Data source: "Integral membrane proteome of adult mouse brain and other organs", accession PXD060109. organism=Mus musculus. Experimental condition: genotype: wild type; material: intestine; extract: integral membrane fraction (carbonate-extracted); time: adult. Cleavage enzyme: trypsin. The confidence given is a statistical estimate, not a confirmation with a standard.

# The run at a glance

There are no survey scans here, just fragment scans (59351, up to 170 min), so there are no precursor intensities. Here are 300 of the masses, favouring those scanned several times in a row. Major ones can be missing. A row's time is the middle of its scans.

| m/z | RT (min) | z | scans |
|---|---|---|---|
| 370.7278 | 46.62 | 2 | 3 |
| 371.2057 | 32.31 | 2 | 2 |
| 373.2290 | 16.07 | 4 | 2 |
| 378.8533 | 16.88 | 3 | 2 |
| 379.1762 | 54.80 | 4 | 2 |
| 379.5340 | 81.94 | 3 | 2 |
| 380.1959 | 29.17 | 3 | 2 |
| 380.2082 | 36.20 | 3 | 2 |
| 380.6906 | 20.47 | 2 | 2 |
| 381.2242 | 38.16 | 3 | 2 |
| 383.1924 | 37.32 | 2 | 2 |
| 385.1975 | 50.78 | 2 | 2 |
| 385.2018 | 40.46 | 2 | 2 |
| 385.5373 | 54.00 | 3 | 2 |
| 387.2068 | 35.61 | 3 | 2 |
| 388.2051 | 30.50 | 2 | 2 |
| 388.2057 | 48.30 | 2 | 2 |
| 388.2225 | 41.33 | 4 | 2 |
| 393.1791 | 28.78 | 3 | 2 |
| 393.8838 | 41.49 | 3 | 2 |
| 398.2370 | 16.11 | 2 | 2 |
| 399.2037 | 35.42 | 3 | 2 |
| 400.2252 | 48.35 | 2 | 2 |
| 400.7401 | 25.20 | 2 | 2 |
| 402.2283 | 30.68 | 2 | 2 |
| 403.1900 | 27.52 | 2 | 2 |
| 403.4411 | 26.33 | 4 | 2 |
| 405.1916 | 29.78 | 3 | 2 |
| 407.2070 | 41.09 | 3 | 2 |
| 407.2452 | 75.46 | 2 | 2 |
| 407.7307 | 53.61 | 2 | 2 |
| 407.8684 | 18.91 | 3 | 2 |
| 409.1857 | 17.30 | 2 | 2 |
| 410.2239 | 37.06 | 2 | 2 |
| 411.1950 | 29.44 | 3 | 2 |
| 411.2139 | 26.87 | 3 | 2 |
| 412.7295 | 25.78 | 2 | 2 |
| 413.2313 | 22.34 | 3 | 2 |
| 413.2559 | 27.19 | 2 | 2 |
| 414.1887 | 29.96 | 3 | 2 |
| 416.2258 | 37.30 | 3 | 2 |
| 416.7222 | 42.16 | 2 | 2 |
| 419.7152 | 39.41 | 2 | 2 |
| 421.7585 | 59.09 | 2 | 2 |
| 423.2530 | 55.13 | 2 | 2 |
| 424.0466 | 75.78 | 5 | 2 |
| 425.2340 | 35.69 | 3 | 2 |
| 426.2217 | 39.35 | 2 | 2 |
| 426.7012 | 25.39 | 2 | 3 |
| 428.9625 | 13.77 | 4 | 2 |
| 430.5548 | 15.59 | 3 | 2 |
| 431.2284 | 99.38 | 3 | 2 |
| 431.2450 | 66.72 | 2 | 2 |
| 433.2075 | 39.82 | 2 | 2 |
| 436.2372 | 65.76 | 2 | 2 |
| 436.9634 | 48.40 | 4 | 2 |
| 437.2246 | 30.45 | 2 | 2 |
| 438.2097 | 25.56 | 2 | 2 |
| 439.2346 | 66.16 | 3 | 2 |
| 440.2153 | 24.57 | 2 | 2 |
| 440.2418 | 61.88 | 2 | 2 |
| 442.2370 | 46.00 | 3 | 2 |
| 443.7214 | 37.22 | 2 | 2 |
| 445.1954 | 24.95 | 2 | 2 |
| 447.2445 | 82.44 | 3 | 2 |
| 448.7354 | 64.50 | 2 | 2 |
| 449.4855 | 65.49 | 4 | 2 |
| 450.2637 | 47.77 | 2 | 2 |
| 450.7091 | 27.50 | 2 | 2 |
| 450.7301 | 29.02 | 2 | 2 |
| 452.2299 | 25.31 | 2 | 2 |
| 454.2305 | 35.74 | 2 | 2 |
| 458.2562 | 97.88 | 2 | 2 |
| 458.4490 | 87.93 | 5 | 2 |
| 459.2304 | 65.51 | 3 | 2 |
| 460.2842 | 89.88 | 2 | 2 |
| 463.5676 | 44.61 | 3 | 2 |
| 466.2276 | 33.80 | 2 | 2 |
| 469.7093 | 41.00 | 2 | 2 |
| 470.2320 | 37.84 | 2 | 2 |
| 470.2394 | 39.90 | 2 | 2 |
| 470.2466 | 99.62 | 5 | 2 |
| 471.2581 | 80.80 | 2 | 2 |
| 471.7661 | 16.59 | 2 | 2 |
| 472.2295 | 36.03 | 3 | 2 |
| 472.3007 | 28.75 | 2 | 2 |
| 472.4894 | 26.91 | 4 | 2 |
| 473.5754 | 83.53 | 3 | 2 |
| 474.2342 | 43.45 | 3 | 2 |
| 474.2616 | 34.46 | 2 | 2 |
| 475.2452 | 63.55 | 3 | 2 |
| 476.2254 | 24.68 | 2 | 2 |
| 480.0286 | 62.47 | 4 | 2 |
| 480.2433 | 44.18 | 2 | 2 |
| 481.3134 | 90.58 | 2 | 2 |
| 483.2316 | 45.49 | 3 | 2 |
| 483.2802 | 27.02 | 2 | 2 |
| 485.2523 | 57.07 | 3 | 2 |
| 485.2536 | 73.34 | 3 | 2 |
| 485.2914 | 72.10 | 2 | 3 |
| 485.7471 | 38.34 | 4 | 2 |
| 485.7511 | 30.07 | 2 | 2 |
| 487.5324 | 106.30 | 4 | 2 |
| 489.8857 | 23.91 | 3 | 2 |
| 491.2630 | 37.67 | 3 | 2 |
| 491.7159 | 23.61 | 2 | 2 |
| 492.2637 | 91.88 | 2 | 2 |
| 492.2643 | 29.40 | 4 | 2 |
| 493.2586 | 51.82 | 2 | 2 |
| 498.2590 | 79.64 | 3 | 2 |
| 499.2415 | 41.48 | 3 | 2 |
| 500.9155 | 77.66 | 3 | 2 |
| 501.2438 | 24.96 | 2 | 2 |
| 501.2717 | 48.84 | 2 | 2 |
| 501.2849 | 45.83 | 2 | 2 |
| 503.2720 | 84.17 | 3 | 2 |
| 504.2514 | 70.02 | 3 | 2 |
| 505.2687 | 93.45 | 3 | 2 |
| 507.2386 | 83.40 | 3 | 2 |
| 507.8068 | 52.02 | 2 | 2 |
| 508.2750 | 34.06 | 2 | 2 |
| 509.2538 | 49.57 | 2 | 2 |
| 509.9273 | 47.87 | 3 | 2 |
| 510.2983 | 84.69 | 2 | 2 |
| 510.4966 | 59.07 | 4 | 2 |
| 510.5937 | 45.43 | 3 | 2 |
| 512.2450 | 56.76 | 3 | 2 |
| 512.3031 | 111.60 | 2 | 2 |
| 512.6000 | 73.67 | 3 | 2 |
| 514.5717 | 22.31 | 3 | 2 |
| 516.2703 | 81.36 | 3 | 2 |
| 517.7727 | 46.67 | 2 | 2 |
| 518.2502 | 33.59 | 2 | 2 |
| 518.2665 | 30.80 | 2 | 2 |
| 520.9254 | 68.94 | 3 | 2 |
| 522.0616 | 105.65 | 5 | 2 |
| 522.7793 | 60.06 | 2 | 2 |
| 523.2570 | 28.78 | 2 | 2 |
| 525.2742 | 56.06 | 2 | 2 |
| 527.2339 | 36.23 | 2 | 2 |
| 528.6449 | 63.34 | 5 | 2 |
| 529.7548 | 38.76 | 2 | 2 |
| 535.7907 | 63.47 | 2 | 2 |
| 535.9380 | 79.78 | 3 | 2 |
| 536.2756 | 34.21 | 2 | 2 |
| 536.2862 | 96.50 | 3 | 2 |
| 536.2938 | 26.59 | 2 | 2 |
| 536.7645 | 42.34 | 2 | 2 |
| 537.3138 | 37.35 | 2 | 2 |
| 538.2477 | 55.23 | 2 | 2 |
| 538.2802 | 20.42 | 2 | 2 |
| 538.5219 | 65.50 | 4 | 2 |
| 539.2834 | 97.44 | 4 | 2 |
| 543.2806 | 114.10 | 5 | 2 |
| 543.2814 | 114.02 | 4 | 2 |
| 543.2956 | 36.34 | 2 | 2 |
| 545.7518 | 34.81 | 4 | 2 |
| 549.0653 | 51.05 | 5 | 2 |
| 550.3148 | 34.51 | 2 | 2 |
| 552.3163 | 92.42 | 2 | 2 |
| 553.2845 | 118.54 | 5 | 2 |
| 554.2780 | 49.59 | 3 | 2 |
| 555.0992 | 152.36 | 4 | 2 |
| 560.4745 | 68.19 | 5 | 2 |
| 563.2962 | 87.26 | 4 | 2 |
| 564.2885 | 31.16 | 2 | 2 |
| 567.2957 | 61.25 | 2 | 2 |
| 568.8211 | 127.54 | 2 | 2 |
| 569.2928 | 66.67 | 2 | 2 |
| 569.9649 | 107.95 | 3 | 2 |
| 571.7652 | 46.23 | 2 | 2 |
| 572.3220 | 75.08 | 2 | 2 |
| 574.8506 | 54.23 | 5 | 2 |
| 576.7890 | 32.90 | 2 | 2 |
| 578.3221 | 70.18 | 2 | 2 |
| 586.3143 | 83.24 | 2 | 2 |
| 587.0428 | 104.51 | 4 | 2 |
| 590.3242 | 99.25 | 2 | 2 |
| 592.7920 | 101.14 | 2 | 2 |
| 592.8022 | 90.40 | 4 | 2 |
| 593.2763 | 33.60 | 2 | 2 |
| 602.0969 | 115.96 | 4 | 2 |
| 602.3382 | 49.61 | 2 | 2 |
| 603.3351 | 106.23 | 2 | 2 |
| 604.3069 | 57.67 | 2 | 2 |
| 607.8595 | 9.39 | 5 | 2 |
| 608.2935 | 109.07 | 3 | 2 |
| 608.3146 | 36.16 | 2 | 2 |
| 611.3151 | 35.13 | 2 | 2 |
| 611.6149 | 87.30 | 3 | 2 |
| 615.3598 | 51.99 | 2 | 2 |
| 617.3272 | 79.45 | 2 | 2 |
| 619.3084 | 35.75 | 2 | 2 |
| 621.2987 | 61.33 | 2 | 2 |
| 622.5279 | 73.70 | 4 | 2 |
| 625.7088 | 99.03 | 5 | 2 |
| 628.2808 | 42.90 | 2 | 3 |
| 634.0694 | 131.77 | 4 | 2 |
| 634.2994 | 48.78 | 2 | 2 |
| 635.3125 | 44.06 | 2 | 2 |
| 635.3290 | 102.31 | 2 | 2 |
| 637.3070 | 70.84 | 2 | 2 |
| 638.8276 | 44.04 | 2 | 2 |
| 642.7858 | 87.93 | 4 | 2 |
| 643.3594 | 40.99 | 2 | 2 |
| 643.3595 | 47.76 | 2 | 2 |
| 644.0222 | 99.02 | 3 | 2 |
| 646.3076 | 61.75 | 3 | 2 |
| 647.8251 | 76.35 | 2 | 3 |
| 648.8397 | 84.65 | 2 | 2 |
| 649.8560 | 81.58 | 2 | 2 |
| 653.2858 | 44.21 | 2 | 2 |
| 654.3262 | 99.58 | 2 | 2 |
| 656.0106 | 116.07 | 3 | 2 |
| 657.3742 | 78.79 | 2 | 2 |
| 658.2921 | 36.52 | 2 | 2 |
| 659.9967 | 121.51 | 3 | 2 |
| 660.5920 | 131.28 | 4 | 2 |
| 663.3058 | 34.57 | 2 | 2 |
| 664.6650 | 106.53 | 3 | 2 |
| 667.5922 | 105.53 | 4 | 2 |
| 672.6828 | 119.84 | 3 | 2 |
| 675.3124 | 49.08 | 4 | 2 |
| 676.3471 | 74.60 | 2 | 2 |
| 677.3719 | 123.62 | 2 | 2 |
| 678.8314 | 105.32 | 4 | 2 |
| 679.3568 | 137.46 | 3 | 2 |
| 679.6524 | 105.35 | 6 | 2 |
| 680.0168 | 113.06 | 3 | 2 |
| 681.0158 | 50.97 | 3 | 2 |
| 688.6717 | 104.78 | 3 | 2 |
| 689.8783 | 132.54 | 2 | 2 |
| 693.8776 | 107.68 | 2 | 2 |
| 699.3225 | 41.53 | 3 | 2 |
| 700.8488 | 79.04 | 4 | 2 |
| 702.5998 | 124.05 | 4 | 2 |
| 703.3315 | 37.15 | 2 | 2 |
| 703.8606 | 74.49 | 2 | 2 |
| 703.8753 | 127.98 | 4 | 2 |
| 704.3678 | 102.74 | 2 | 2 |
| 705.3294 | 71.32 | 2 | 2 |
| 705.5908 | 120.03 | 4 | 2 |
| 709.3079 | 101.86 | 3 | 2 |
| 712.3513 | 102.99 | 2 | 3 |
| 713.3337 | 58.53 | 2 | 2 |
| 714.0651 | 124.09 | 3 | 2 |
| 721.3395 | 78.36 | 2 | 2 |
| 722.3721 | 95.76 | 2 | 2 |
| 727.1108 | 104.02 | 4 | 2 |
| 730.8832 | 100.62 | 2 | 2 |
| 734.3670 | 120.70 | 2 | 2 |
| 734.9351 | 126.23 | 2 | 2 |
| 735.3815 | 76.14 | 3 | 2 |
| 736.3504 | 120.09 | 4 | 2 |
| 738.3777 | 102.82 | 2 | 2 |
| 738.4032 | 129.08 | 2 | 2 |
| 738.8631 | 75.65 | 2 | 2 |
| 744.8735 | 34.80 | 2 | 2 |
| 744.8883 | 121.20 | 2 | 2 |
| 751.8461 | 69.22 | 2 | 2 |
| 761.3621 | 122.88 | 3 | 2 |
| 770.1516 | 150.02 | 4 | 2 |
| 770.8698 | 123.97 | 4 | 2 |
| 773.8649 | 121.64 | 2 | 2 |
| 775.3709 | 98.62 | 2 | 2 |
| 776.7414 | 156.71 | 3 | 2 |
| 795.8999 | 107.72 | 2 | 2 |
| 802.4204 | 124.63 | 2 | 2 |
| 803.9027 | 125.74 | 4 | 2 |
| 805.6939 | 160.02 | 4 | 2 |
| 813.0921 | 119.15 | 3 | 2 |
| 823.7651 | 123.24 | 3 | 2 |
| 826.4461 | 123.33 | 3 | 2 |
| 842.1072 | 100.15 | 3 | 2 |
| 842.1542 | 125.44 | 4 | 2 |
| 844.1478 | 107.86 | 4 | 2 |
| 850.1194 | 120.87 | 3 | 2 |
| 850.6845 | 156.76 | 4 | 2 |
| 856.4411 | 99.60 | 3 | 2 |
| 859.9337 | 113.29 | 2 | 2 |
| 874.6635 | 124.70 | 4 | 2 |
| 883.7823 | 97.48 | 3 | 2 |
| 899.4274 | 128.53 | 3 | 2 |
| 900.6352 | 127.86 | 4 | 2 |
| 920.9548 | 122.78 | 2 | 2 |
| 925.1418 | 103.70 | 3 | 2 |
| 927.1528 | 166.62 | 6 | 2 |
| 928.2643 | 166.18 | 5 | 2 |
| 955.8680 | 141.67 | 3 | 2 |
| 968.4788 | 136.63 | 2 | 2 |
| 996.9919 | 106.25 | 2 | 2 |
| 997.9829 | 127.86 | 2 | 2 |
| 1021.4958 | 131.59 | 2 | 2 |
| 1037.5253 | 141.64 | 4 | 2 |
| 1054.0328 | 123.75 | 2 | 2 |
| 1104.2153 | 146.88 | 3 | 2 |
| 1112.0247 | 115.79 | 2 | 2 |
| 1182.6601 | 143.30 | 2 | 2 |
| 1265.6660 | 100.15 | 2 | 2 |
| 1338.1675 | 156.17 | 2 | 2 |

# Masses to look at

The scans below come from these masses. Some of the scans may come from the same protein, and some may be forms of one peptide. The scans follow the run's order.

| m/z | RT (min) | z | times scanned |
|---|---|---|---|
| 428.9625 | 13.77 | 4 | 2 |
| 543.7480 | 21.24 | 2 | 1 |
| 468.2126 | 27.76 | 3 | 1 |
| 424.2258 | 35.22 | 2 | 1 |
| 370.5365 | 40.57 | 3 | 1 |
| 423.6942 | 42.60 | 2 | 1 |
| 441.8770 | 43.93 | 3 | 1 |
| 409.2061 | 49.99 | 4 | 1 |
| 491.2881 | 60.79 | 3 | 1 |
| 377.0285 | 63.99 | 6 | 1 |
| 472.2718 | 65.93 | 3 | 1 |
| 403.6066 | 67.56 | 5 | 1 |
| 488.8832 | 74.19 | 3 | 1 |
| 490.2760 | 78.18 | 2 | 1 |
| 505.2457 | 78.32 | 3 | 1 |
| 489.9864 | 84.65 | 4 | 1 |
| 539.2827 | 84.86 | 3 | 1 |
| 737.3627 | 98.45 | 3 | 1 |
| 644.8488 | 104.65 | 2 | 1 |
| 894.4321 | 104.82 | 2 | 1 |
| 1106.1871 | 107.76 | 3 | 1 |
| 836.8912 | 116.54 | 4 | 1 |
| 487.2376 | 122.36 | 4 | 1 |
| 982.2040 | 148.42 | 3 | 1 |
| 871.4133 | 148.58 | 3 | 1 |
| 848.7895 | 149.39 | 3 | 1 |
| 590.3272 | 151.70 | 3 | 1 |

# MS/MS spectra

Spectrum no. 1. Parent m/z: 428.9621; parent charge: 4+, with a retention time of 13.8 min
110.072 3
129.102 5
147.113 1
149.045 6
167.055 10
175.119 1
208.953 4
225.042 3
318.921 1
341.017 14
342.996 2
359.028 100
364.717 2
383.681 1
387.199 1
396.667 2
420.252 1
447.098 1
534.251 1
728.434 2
Fragment annotation:
175.119: y1+
534.251: y4+
387.199: b3+
383.681: b6++
110.072: imm(H)
Top candidate: RTEHNQVGEKTEER, probability 90%

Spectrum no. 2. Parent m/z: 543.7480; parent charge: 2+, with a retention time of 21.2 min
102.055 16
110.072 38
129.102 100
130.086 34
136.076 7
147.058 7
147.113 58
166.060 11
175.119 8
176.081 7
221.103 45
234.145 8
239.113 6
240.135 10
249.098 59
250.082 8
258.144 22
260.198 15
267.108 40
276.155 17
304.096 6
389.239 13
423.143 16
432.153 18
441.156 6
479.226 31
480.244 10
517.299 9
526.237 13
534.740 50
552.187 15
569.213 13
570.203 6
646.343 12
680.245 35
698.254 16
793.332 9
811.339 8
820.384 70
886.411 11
Fragment annotation:
147.113: y1+
276.155: y2+
389.239: y3+
517.299: y4+
646.343: y5+
820.384: y6+
479.226: y7++
267.108: b2+
441.156: b3+
570.203: b4+
698.254: b5+
811.339: b6+
129.102: y1-H2O+
130.086: y1-NH3+
258.144: y2-H2O+
249.098: b2-H2O+
423.143: b3-H2O+
552.187: b4-H2O+
680.245: b5-H2O+
793.332: b6-H2O+
102.055: a1+
239.113: a2+
534.740: prec-H2O++
304.096: int C[Propionamide]E
432.153: int C[Propionamide]EQ
569.213: int HC[Propionamide]EQ
110.072: imm(H)
Top candidate: EHC[Propionamide]EQLEK, probability 90%

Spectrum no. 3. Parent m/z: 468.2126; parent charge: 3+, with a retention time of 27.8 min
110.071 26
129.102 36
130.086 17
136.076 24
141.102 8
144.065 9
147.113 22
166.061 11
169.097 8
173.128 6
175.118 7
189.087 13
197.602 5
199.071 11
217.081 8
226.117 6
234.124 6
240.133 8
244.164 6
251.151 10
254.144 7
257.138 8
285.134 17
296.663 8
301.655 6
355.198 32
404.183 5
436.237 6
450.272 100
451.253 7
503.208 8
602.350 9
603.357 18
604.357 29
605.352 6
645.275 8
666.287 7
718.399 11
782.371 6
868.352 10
Fragment annotation:
147.113: y1+
666.287: y6+
868.352: y8+
503.208: y9++
645.275: y11++
251.151: b2+
129.102: y1-H2O+
130.086: y1-NH3+
110.071: imm(H)
Top candidate: IHFHSDSETSDK, probability 99%

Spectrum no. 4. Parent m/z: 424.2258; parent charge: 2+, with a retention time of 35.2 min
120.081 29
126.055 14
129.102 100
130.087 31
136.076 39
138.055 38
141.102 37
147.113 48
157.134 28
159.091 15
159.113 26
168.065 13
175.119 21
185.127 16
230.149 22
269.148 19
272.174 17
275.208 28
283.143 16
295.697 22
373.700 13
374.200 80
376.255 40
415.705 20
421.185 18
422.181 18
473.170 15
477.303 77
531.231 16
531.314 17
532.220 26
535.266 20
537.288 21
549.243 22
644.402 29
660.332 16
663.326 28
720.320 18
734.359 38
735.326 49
Fragment annotation:
175.119: y1+
422.181: y3+
535.266: y4+
663.326: y5+
734.359: y6+
185.127: b2+
157.134: a2+
Top candidate: IAQLC[Carbamidomethyl]SR, probability 99%

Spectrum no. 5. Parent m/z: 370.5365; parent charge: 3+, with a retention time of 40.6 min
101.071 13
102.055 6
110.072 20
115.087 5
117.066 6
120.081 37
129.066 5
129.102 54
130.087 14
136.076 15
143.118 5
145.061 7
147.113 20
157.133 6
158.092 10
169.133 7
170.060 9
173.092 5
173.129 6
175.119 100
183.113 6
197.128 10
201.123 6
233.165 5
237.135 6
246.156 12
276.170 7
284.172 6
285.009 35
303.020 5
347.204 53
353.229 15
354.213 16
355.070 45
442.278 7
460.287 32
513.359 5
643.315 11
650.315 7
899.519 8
Fragment annotation:
175.119: y1+
246.156: y2+
347.204: y3+
460.287: y4+
276.170: b2+
650.315: b6+
158.092: y1-NH3+
442.278: y4-H2O+
173.092: int TA
120.081: imm(F)
Top candidate: FKSDTALTAR, probability 98%

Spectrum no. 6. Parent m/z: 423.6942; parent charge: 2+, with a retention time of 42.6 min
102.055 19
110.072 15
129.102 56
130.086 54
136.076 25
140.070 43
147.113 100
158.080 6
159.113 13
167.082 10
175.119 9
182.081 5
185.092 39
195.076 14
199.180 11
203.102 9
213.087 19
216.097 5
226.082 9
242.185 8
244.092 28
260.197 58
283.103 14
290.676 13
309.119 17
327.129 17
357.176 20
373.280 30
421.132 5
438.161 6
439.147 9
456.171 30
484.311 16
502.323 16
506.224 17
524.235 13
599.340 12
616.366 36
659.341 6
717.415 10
Fragment annotation: -
Top candidate: unknown

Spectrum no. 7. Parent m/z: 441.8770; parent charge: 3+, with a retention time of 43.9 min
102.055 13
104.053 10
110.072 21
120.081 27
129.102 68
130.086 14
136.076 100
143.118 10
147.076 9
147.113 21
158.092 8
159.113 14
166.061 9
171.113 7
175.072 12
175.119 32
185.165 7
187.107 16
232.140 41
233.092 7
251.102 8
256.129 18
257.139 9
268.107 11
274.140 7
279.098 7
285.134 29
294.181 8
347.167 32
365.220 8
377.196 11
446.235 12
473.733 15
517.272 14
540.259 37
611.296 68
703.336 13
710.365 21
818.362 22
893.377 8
Fragment annotation:
175.119: y1+
232.140: y2+
347.167: y3+
446.235: y4+
517.272: y5+
703.336: y7+
818.362: y8+
473.733: y9++
279.098: b2+
158.092: y1-NH3+
251.102: a2+
102.055: imm(E)
136.076: imm(Y)
Top candidate: YDVKDGEAVDGR, probability 99%
Apparently also in the isolation window: SSVAYAMR, charge 2, m/z 442.72; its peaks: b2+ 175.072, b3+ 274.140, y3+ 377.196, y4+ 540.259, y5+ 611.296, y6+ 710.365

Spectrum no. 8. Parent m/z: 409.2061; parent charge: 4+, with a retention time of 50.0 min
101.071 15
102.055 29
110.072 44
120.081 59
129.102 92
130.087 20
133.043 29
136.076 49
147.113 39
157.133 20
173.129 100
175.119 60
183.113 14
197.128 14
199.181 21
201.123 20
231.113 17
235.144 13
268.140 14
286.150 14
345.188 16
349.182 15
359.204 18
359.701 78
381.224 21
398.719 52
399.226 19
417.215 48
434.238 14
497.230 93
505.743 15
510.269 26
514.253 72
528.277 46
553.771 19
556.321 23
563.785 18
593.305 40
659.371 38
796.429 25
Fragment annotation:
175.119: y1+
349.182: y3+
359.701: y6++
417.215: y7++
497.230: y8++
553.771: y9++
286.150: b2+
528.277: b4+
268.140: b2-H2O+
381.224: b3-H2O+
510.269: b4-H2O+
102.055: a1+
133.043: imm(C(cam))
Top candidate: ERLELC[Carbamidomethyl]DNRVSSR, probability 99%

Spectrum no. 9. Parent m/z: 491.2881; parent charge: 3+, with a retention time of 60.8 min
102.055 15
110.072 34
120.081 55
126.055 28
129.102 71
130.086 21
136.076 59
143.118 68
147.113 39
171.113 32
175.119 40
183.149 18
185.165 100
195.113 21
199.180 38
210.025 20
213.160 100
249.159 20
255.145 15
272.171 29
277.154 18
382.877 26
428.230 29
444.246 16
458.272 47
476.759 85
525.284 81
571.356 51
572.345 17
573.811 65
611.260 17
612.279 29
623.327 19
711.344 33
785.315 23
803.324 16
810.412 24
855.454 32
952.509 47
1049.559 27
Fragment annotation:
147.113: y1+
444.246: y4+
572.345: y5+
855.454: y8+
428.230: y8++
952.509: y9+
476.759: y9++
1049.559: y10+
525.284: y10++
573.811: y11++
382.877: y11+++
213.160: b2+
129.102: y1-H2O+
130.086: y1-NH3+
185.165: a2+
195.113: int PP
102.055: imm(E)
Top candidate: VLLPPPPADKPAEK, probability 99%

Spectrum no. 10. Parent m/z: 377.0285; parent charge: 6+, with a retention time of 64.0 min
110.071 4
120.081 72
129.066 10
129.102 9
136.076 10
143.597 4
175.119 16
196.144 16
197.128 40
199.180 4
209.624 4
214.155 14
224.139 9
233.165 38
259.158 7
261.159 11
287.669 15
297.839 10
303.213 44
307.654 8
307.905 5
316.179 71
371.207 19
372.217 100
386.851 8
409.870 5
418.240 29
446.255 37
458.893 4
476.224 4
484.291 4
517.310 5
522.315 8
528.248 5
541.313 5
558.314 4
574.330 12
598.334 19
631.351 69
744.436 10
Fragment annotation:
175.119: y1+
522.315: y4+
386.851: b9+++
110.071: imm(H)
120.081: imm(F)
136.076: imm(Y)
Top candidate: SRHEEHERPPFVAYPHLR, probability 60%

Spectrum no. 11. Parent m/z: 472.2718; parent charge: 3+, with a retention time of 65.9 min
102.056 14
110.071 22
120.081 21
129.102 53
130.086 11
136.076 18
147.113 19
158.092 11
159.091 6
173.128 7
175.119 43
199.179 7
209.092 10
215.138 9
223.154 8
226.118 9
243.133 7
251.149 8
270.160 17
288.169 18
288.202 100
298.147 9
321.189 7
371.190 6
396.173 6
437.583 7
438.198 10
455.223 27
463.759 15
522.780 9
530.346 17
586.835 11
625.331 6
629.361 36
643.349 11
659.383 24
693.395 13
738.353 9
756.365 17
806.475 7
Fragment annotation:
147.113: y1+
530.346: y4+
659.383: y5+
586.835: y10++
129.102: y1-H2O+
130.086: y1-NH3+
321.189: y5-H2O++
226.118: b2-NH3+
625.331: b6-H2O+
102.056: imm(E)
Top candidate: NKLEASIENLRK, probability 90%

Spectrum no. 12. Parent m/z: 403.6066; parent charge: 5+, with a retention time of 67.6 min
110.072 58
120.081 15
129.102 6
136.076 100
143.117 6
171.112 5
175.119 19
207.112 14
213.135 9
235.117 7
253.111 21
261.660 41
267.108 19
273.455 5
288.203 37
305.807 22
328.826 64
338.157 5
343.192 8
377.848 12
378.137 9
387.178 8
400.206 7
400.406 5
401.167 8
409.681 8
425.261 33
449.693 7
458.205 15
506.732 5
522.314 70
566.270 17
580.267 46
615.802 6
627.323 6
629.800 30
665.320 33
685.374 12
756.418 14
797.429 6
Fragment annotation:
175.119: y1+
288.203: y2+
425.261: y3+
213.135: y3++
522.314: y4+
261.660: y4++
685.374: y5+
343.192: y5++
756.418: y6+
267.108: b2+
409.681: b6++
273.455: b6+++
458.205: b7++
305.807: b7+++
506.732: b8++
338.157: b8+++
580.267: b9++
387.178: b9+++
629.800: b10++
665.320: b11++
378.137: b3-H2O+
401.167: b6-NH3++
449.693: b7-NH3++
143.117: int VA-CO
171.112: int VA
235.117: int PH
110.072: imm(H)
120.081: imm(F)
136.076: imm(Y)
Top candidate: HEEHERPPFVAYPHLR, probability 99%

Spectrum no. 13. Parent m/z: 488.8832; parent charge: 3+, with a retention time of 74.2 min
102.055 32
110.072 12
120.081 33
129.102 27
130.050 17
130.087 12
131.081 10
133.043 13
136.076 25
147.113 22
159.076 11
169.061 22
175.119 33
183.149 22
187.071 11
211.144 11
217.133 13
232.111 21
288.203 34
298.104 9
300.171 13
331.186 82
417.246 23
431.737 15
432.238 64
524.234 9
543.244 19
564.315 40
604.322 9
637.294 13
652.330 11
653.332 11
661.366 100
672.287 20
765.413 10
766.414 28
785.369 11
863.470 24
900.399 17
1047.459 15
Fragment annotation:
175.119: y1+
543.244: y4+
672.287: y5+
785.369: y6+
900.399: y7+
1047.459: y8+
524.234: y8++
159.076: b2+
131.081: a2+
102.055: imm(E)
110.072: imm(H)
120.081: imm(F)
133.043: imm(C(cam))
Top candidate: ASC[Carbamidomethyl]VFDIEAC[Carbamidomethyl]HR, probability 99%

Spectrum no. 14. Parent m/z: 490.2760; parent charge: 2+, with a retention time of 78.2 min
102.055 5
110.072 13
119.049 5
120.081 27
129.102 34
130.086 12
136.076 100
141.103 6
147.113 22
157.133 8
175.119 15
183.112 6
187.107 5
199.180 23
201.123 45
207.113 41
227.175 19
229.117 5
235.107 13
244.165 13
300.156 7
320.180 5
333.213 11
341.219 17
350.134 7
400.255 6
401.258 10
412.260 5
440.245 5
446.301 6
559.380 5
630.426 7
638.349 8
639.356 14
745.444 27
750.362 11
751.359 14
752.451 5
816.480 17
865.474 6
Fragment annotation:
147.113: y1+
333.213: y3+
446.301: y4+
559.380: y5+
745.444: y7+
816.480: y8+
235.107: b2+
350.134: b3+
129.102: y1-H2O+
130.086: y1-NH3+
207.113: a2+
183.112: int LS-H2O
187.107: int SV
199.180: int LL-CO
201.123: int LS
227.175: int LL
300.156: int DAL
136.076: imm(Y)
Top candidate: YADALLSVK, probability 99%

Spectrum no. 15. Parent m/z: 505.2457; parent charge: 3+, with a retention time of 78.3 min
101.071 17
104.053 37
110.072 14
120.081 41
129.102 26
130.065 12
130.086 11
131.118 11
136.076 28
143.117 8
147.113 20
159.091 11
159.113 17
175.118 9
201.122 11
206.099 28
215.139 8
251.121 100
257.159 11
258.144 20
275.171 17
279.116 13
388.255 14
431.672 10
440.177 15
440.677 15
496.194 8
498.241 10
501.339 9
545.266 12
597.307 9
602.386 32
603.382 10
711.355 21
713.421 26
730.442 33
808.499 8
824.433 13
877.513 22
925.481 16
Fragment annotation:
175.118: y1+
498.241: y4+
597.307: y5+
711.355: y6+
824.433: y7+
925.481: y8+
110.072: imm(H)
159.091: imm(W)
Top candidate: IC[Carbamidomethyl]EWTINVHEGR, probability 90%
Apparently also in the isolation window: MFQTLIQK, charge 2, m/z 504.78; its peaks: y1+ 147.113, y2+ 275.171, b2+ 279.116, y3+ 388.255, y4+ 501.339, y5+ 602.386, y6+ 730.442, y7+ 877.513

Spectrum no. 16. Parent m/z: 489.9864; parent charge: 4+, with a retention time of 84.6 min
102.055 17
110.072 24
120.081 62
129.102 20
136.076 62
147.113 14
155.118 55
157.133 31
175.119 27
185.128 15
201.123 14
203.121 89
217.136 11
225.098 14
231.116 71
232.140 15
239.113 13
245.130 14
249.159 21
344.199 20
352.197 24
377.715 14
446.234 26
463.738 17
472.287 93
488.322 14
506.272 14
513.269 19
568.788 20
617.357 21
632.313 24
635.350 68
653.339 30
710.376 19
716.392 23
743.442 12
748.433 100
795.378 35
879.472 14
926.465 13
Fragment annotation:
175.119: y1+
488.322: y4+
617.357: y5+
377.715: y6++
926.465: y8+
463.738: y8++
513.269: y9++
568.788: y10-H2O++
102.055: imm(E)
110.072: imm(H)
120.081: imm(F)
Top candidate: GC[Carbamidomethyl]SHTFIEVGDHESLLR, probability 90%
Apparently also in the isolation window: VMLYPSRI, charge 2, m/z 489.78; its peaks: b2+ 231.116, b3+ 344.199, y4+ 472.287, y5+ 635.350, y6+ 748.433, y7+ 879.472

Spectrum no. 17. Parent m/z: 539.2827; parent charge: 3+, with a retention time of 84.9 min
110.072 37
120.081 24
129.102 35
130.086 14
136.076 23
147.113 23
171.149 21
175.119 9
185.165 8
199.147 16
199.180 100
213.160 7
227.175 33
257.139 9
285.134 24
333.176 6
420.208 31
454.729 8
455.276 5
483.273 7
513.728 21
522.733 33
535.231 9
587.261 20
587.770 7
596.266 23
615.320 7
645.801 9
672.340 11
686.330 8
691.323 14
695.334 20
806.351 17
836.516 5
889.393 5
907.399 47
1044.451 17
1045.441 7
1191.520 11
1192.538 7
Fragment annotation:
147.113: y1+
333.176: y3+
420.208: y4+
535.231: y5+
691.323: y7+
806.351: y8+
907.399: y9+
1044.451: y10+
522.733: y10++
1191.520: y11+
596.266: y11++
645.801: y12++
695.334: y13++
227.175: b2+
129.102: y1-H2O+
130.086: y1-NH3+
889.393: y9-H2O+
513.728: y10-H2O++
587.261: y11-H2O++
686.330: y13-H2O++
199.180: a2+
185.165: int IV-CO
213.160: int IV
257.139: int FH-CO
285.134: int FH
483.273: int VVFH
110.072: imm(H)
120.081: imm(F)
Top candidate: LIVVFHTDGVDSGEK, probability 99%

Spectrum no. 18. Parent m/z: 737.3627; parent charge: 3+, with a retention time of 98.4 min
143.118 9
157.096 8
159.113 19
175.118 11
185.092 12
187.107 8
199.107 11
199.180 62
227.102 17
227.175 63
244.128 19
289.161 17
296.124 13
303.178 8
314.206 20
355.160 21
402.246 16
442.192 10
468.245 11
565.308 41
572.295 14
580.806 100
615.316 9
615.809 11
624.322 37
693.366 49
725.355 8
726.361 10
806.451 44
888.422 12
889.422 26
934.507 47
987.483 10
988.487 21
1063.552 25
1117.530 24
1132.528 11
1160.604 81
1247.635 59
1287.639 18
Fragment annotation:
175.118: y1+
303.178: y2+
1132.528: y9+
888.422: b16-NH3++
Top candidate: TSGILESINYPNPYDKDQR, probability 60%
Apparently also in the isolation window: LLSPEQLQYLNR, charge 2, m/z 737.41; its peaks: b2+ 227.175, y2+ 289.161, b3+ 314.206, y3+ 402.246, y4+ 565.308, y5+ 693.366, y6+ 806.451, y7+ 934.507, y8+ 1063.552, y9+ 1160.604, y10+ 1247.635

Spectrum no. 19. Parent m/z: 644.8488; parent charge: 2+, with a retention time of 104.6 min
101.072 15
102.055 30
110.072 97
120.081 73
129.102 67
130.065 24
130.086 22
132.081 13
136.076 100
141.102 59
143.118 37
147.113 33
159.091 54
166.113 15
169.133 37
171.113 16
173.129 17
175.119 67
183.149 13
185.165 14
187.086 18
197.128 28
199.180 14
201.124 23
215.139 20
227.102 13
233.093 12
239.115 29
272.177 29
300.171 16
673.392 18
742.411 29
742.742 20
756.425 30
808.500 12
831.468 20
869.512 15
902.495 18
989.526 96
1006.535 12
Fragment annotation:
175.119: y1+
902.495: y8+
989.526: y9+
300.171: b2+
272.177: a2+
102.055: imm(E)
159.091: imm(W)
Top candidate: LWSASEDLLVR, probability 90%

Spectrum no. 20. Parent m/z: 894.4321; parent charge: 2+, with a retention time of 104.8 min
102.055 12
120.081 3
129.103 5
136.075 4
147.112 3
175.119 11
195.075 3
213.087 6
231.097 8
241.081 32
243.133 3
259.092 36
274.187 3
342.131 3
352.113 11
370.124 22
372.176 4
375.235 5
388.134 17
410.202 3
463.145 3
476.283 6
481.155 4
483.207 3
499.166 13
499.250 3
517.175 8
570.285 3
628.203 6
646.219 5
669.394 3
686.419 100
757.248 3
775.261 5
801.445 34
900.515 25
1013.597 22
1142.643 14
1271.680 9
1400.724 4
Fragment annotation:
175.119: y1+
274.187: y2+
375.235: y3+
476.283: y4+
686.419: y6+
801.445: y7+
900.515: y8+
1013.597: y9+
1142.643: y10+
1271.680: y11+
1400.724: y12+
259.092: b2+
388.134: b3+
517.175: b4+
646.219: b5+
775.261: b6+
669.394: y6-NH3+
241.081: b2-H2O+
370.124: b3-H2O+
499.166: b4-H2O+
628.203: b5-H2O+
757.248: b6-H2O+
102.055: a1+
231.097: a2+
213.087: int DP
243.133: int EL
372.176: int EEL
Top candidate: EEEEEELVDPLTTVR, probability 99%

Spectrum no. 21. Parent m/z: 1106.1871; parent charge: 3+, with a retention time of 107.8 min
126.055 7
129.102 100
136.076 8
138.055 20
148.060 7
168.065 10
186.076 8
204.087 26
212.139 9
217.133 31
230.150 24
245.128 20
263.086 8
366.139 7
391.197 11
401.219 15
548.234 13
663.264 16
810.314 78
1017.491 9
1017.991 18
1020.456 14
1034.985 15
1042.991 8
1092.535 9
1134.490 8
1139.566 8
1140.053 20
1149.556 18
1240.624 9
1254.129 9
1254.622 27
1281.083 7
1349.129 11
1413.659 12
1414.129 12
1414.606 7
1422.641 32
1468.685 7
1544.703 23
Fragment annotation:
148.060: y1+
263.086: y2+
810.314: y7+
1020.456: y9+
1134.490: y10+
230.150: b2+
1254.129: b22++
212.139: b2-H2O+
1140.053: b20-H2O++
548.234: int PTGYE
663.264: int PTGYED
136.076: imm(Y)
Top candidate: TKPFPWGDGNHTLFHNPHVNPLPTGYEDE, probability 60%

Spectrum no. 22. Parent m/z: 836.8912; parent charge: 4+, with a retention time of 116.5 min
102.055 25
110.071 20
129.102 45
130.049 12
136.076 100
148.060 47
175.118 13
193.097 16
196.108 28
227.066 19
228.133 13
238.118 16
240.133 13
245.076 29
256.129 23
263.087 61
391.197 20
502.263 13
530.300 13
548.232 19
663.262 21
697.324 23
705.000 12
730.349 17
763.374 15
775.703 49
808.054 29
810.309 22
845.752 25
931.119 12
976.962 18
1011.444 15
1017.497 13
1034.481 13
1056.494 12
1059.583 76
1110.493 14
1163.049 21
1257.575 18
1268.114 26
Fragment annotation:
148.060: y1+
263.087: y2+
810.309: y7+
130.049: b1+
502.263: b4+
1056.494: b18++
1163.049: b20++
775.703: b20+++
808.054: b21+++
1268.114: b22++
845.752: b22+++
245.076: y2-H2O+
240.133: b2-H2O+
1110.493: b10-H2O+
102.055: a1+
238.118: int PTG-H2O
256.129: int PTG
548.232: int PTGYE
663.262: int PTGYED
110.071: imm(H)
136.076: imm(Y)
Top candidate: [Formyl]-TKPFPWGDGNHTLFHNPHVNPLPTGYEDE, probability 25%; or T[Formyl]KPFPWGDGNHTLFHNPHVNPLPTGYEDE, probability 5%; or TK[Formyl]PFPWGDGNHTLFHNPHVNPLPTGYEDE, probability 5%
Positional isomers that this scan does not fully resolve.

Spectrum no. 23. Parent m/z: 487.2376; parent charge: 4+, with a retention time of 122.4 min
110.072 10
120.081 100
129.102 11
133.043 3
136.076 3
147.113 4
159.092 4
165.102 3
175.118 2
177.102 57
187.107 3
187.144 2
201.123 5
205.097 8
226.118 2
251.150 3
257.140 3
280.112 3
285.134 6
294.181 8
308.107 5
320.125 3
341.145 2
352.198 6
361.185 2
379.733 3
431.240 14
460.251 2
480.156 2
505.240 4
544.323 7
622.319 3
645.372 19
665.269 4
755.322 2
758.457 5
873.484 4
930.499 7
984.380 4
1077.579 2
Fragment annotation:
147.113: y1+
294.181: y2+
431.240: y3+
544.323: y4+
645.372: y5+
758.457: y6+
379.733: y6++
873.484: y7+
930.499: y8+
1077.579: y9+
205.097: b2+
129.102: y1-H2O+
177.102: a2+
251.150: int IH
257.140: int HF-CO
280.112: int FC[Carbamidomethyl]-CO
285.134: int HF
308.107: int FC[Carbamidomethyl]
320.125: int FGD
352.198: int TIH
480.156: int C[Carbamidomethyl]FGD
505.240: int FNDK
110.072: imm(H)
120.081: imm(F)
133.043: imm(C(cam))
Top candidate: GFNDKFC[Carbamidomethyl]FGDITIHFK, probability 99%

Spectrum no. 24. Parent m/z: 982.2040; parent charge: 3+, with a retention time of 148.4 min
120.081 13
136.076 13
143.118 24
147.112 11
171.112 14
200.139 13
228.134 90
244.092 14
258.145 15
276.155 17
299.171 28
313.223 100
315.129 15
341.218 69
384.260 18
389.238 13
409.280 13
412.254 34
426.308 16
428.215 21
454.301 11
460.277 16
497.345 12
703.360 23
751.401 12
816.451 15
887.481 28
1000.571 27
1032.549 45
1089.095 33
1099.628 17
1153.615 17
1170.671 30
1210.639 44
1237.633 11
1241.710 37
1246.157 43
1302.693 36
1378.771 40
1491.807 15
Fragment annotation:
147.112: y1+
276.155: y2+
389.238: y3+
460.277: y4+
703.360: y6+
816.451: y7+
887.481: y8+
1000.571: y9+
1099.628: y10+
1170.671: y11+
1241.710: y12+
1378.771: y13+
1032.549: y20++
1089.095: y21++
1153.615: y22++
1210.639: y23++
1246.157: y24++
1302.693: y25++
171.112: b2+
228.134: b3+
341.218: b4+
454.301: b5+
258.145: y2-H2O+
1237.633: y24-NH3++
751.401: b8-NH3+
143.118: a2+
200.139: a3+
313.223: a4+
426.308: a5+
244.092: int NE
299.171: int LAN
315.129: int ANE
412.254: int ILAN
428.215: int LANE
Top candidate: IGGILANELSVDEAALHAAVIAINEAIEK, probability 99%

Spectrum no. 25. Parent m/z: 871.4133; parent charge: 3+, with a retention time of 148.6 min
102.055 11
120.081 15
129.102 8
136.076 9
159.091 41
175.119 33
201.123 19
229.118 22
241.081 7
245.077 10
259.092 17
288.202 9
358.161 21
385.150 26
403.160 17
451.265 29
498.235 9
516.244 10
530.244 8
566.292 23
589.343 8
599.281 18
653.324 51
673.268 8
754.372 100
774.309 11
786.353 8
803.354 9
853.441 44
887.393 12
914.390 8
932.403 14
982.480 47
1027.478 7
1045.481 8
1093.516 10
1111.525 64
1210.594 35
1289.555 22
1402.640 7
Fragment annotation:
175.119: y1+
288.202: y2+
451.265: y3+
566.292: y4+
653.324: y5+
754.372: y6+
853.441: y7+
982.480: y8+
1111.525: y9+
1210.594: y10+
403.160: b3+
516.244: b4+
803.354: b7+
932.403: b8+
1045.481: b9+
1289.555: b11+
1402.640: b12+
1093.516: y9-H2O+
385.150: b3-H2O+
498.235: b4-H2O+
599.281: b5-H2O+
914.390: b8-H2O+
1027.478: b9-H2O+
102.055: a1+
201.123: int VT
229.118: int DI
241.081: int EE-H2O
245.077: int ED
259.092: int EE
358.161: int IED
136.076: imm(Y)
159.091: imm(W)
Top candidate: ESWLTGEEIEDIVEEVTSDYIR, probability 99%

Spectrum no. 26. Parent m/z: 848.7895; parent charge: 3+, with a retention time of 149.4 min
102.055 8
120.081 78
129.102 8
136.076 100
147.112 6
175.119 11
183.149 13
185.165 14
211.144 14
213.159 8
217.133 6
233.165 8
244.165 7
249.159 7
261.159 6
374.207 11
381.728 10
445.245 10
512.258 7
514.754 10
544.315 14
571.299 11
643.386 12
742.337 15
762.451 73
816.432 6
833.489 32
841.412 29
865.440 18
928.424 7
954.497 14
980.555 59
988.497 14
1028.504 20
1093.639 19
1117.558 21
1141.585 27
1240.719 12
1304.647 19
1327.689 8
Fragment annotation:
175.119: y1+
762.451: y6+
381.728: y6++
833.489: y7+
980.555: y8+
1093.639: y9+
1240.719: y10+
865.440: b8+
1028.504: b9+
1141.585: b10+
1304.647: b11+
183.149: int PL-CO
211.144: int PL
233.165: int FL-CO
261.159: int FL
120.081: imm(F)
136.076: imm(Y)
Top candidate: DPLPTVNQYLYFLFAPTLIYR, probability 90%

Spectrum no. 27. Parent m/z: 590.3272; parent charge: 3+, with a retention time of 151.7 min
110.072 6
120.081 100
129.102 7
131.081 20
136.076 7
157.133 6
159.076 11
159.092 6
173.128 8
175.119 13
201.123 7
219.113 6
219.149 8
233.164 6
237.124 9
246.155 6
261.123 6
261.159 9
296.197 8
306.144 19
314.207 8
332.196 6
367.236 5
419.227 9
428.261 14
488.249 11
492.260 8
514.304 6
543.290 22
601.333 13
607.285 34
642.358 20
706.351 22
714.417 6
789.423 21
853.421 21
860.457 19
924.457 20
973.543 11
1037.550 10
Fragment annotation: -
Top candidate: unknown

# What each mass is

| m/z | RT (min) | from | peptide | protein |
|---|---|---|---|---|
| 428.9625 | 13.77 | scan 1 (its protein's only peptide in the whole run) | RTEHNQVGEKTEER | Tmpo (rests on one peptide) |
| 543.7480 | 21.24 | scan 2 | EHC[Propionamide]EQLEK | Uqcrh |
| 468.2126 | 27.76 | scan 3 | IHFHSDSETSDK | Cubn |
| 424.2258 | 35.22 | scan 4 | IAQLC[Carbamidomethyl]SR | Cubn |
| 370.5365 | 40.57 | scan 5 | FKSDTALTAR | Cubn |
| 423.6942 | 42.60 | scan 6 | unlabelled | - |
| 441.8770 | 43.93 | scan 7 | YDVKDGEAVDGR | Iqgap2 |
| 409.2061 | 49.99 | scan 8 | ERLELC[Carbamidomethyl]DNRVSSR | Uqcrh |
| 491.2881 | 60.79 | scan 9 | VLLPPPPADKPAEK | Pdzd8 |
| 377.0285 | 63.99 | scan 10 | SRHEEHERPPFVAYPHLR (uncertain) | Cox6a1, if the peptide is right |
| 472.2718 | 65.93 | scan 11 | NKLEASIENLRK | Iqgap2 |
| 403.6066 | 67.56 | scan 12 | HEEHERPPFVAYPHLR | Cox6a1 |
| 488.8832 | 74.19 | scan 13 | ASC[Carbamidomethyl]VFDIEAC[Carbamidomethyl]HR | Pdzd8 |
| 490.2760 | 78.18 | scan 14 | YADALLSVK | Iqgap2 |
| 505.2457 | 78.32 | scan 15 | IC[Carbamidomethyl]EWTINVHEGR | Cubn |
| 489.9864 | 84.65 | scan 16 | GC[Carbamidomethyl]SHTFIEVGDHESLLR | Cubn |
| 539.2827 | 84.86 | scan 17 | LIVVFHTDGVDSGEK | Cubn |
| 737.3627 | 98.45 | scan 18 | TSGILESINYPNPYDKDQR (uncertain) | Cubn, if the peptide is right |
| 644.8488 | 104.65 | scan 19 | LWSASEDLLVR | Iqgap2 |
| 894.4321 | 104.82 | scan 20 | EEEEEELVDPLTTVR | Uqcrh |
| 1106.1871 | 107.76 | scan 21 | TKPFPWGDGNHTLFHNPHVNPLPTGYEDE (uncertain) | Cox6a1, if the peptide is right |
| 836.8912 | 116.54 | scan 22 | [Formyl]-TKPFPWGDGNHTLFHNPHVNPLPTGYEDE (only a guess) | Cox6a1, if the peptide is right |
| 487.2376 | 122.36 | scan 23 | GFNDKFC[Carbamidomethyl]FGDITIHFK | Pdzd8 |
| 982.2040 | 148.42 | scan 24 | IGGILANELSVDEAALHAAVIAINEAIEK | Iqgap2 |
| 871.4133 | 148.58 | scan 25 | ESWLTGEEIEDIVEEVTSDYIR | Iqgap2 |
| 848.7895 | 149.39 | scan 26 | DPLPTVNQYLYFLFAPTLIYR | Soat1 |
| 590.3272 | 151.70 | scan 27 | unlabelled | - |

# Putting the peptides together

- Scans 2, 8 and 20: 3 peptides of Cytochrome b-c1 complex subunit 6, mitochondrial (Uqcrh, P99028). These scans cover residues 18-40 and 46-58 of its 89 residues.
- Scans 3, 4, 5, 15, 16 and 17: 6 peptides of Cubilin (Cubn, Q9JLB4). These scans cover residues 682-693, 760-776, 1143-1152, 1366-1380, 1462-1468 and 2477-2488 of its 3623 residues. Scan 18 may belong here too.
- Scans 7, 11, 14, 19, 24 and 25: 6 peptides of Ras GTPase-activating-like protein IQGAP2 (Iqgap2, Q3UQ44). These scans cover residues 199-227, 412-420, 632-653, 656-666, 1042-1053 and 1286-1297 of its 1575 residues.
- Scans 9, 13 and 23: 3 peptides of PDZ domain-containing protein 8 (Pdzd8, B9EJ80). These scans cover residues 614-627, 691-702 and 772-787 of its 1147 residues.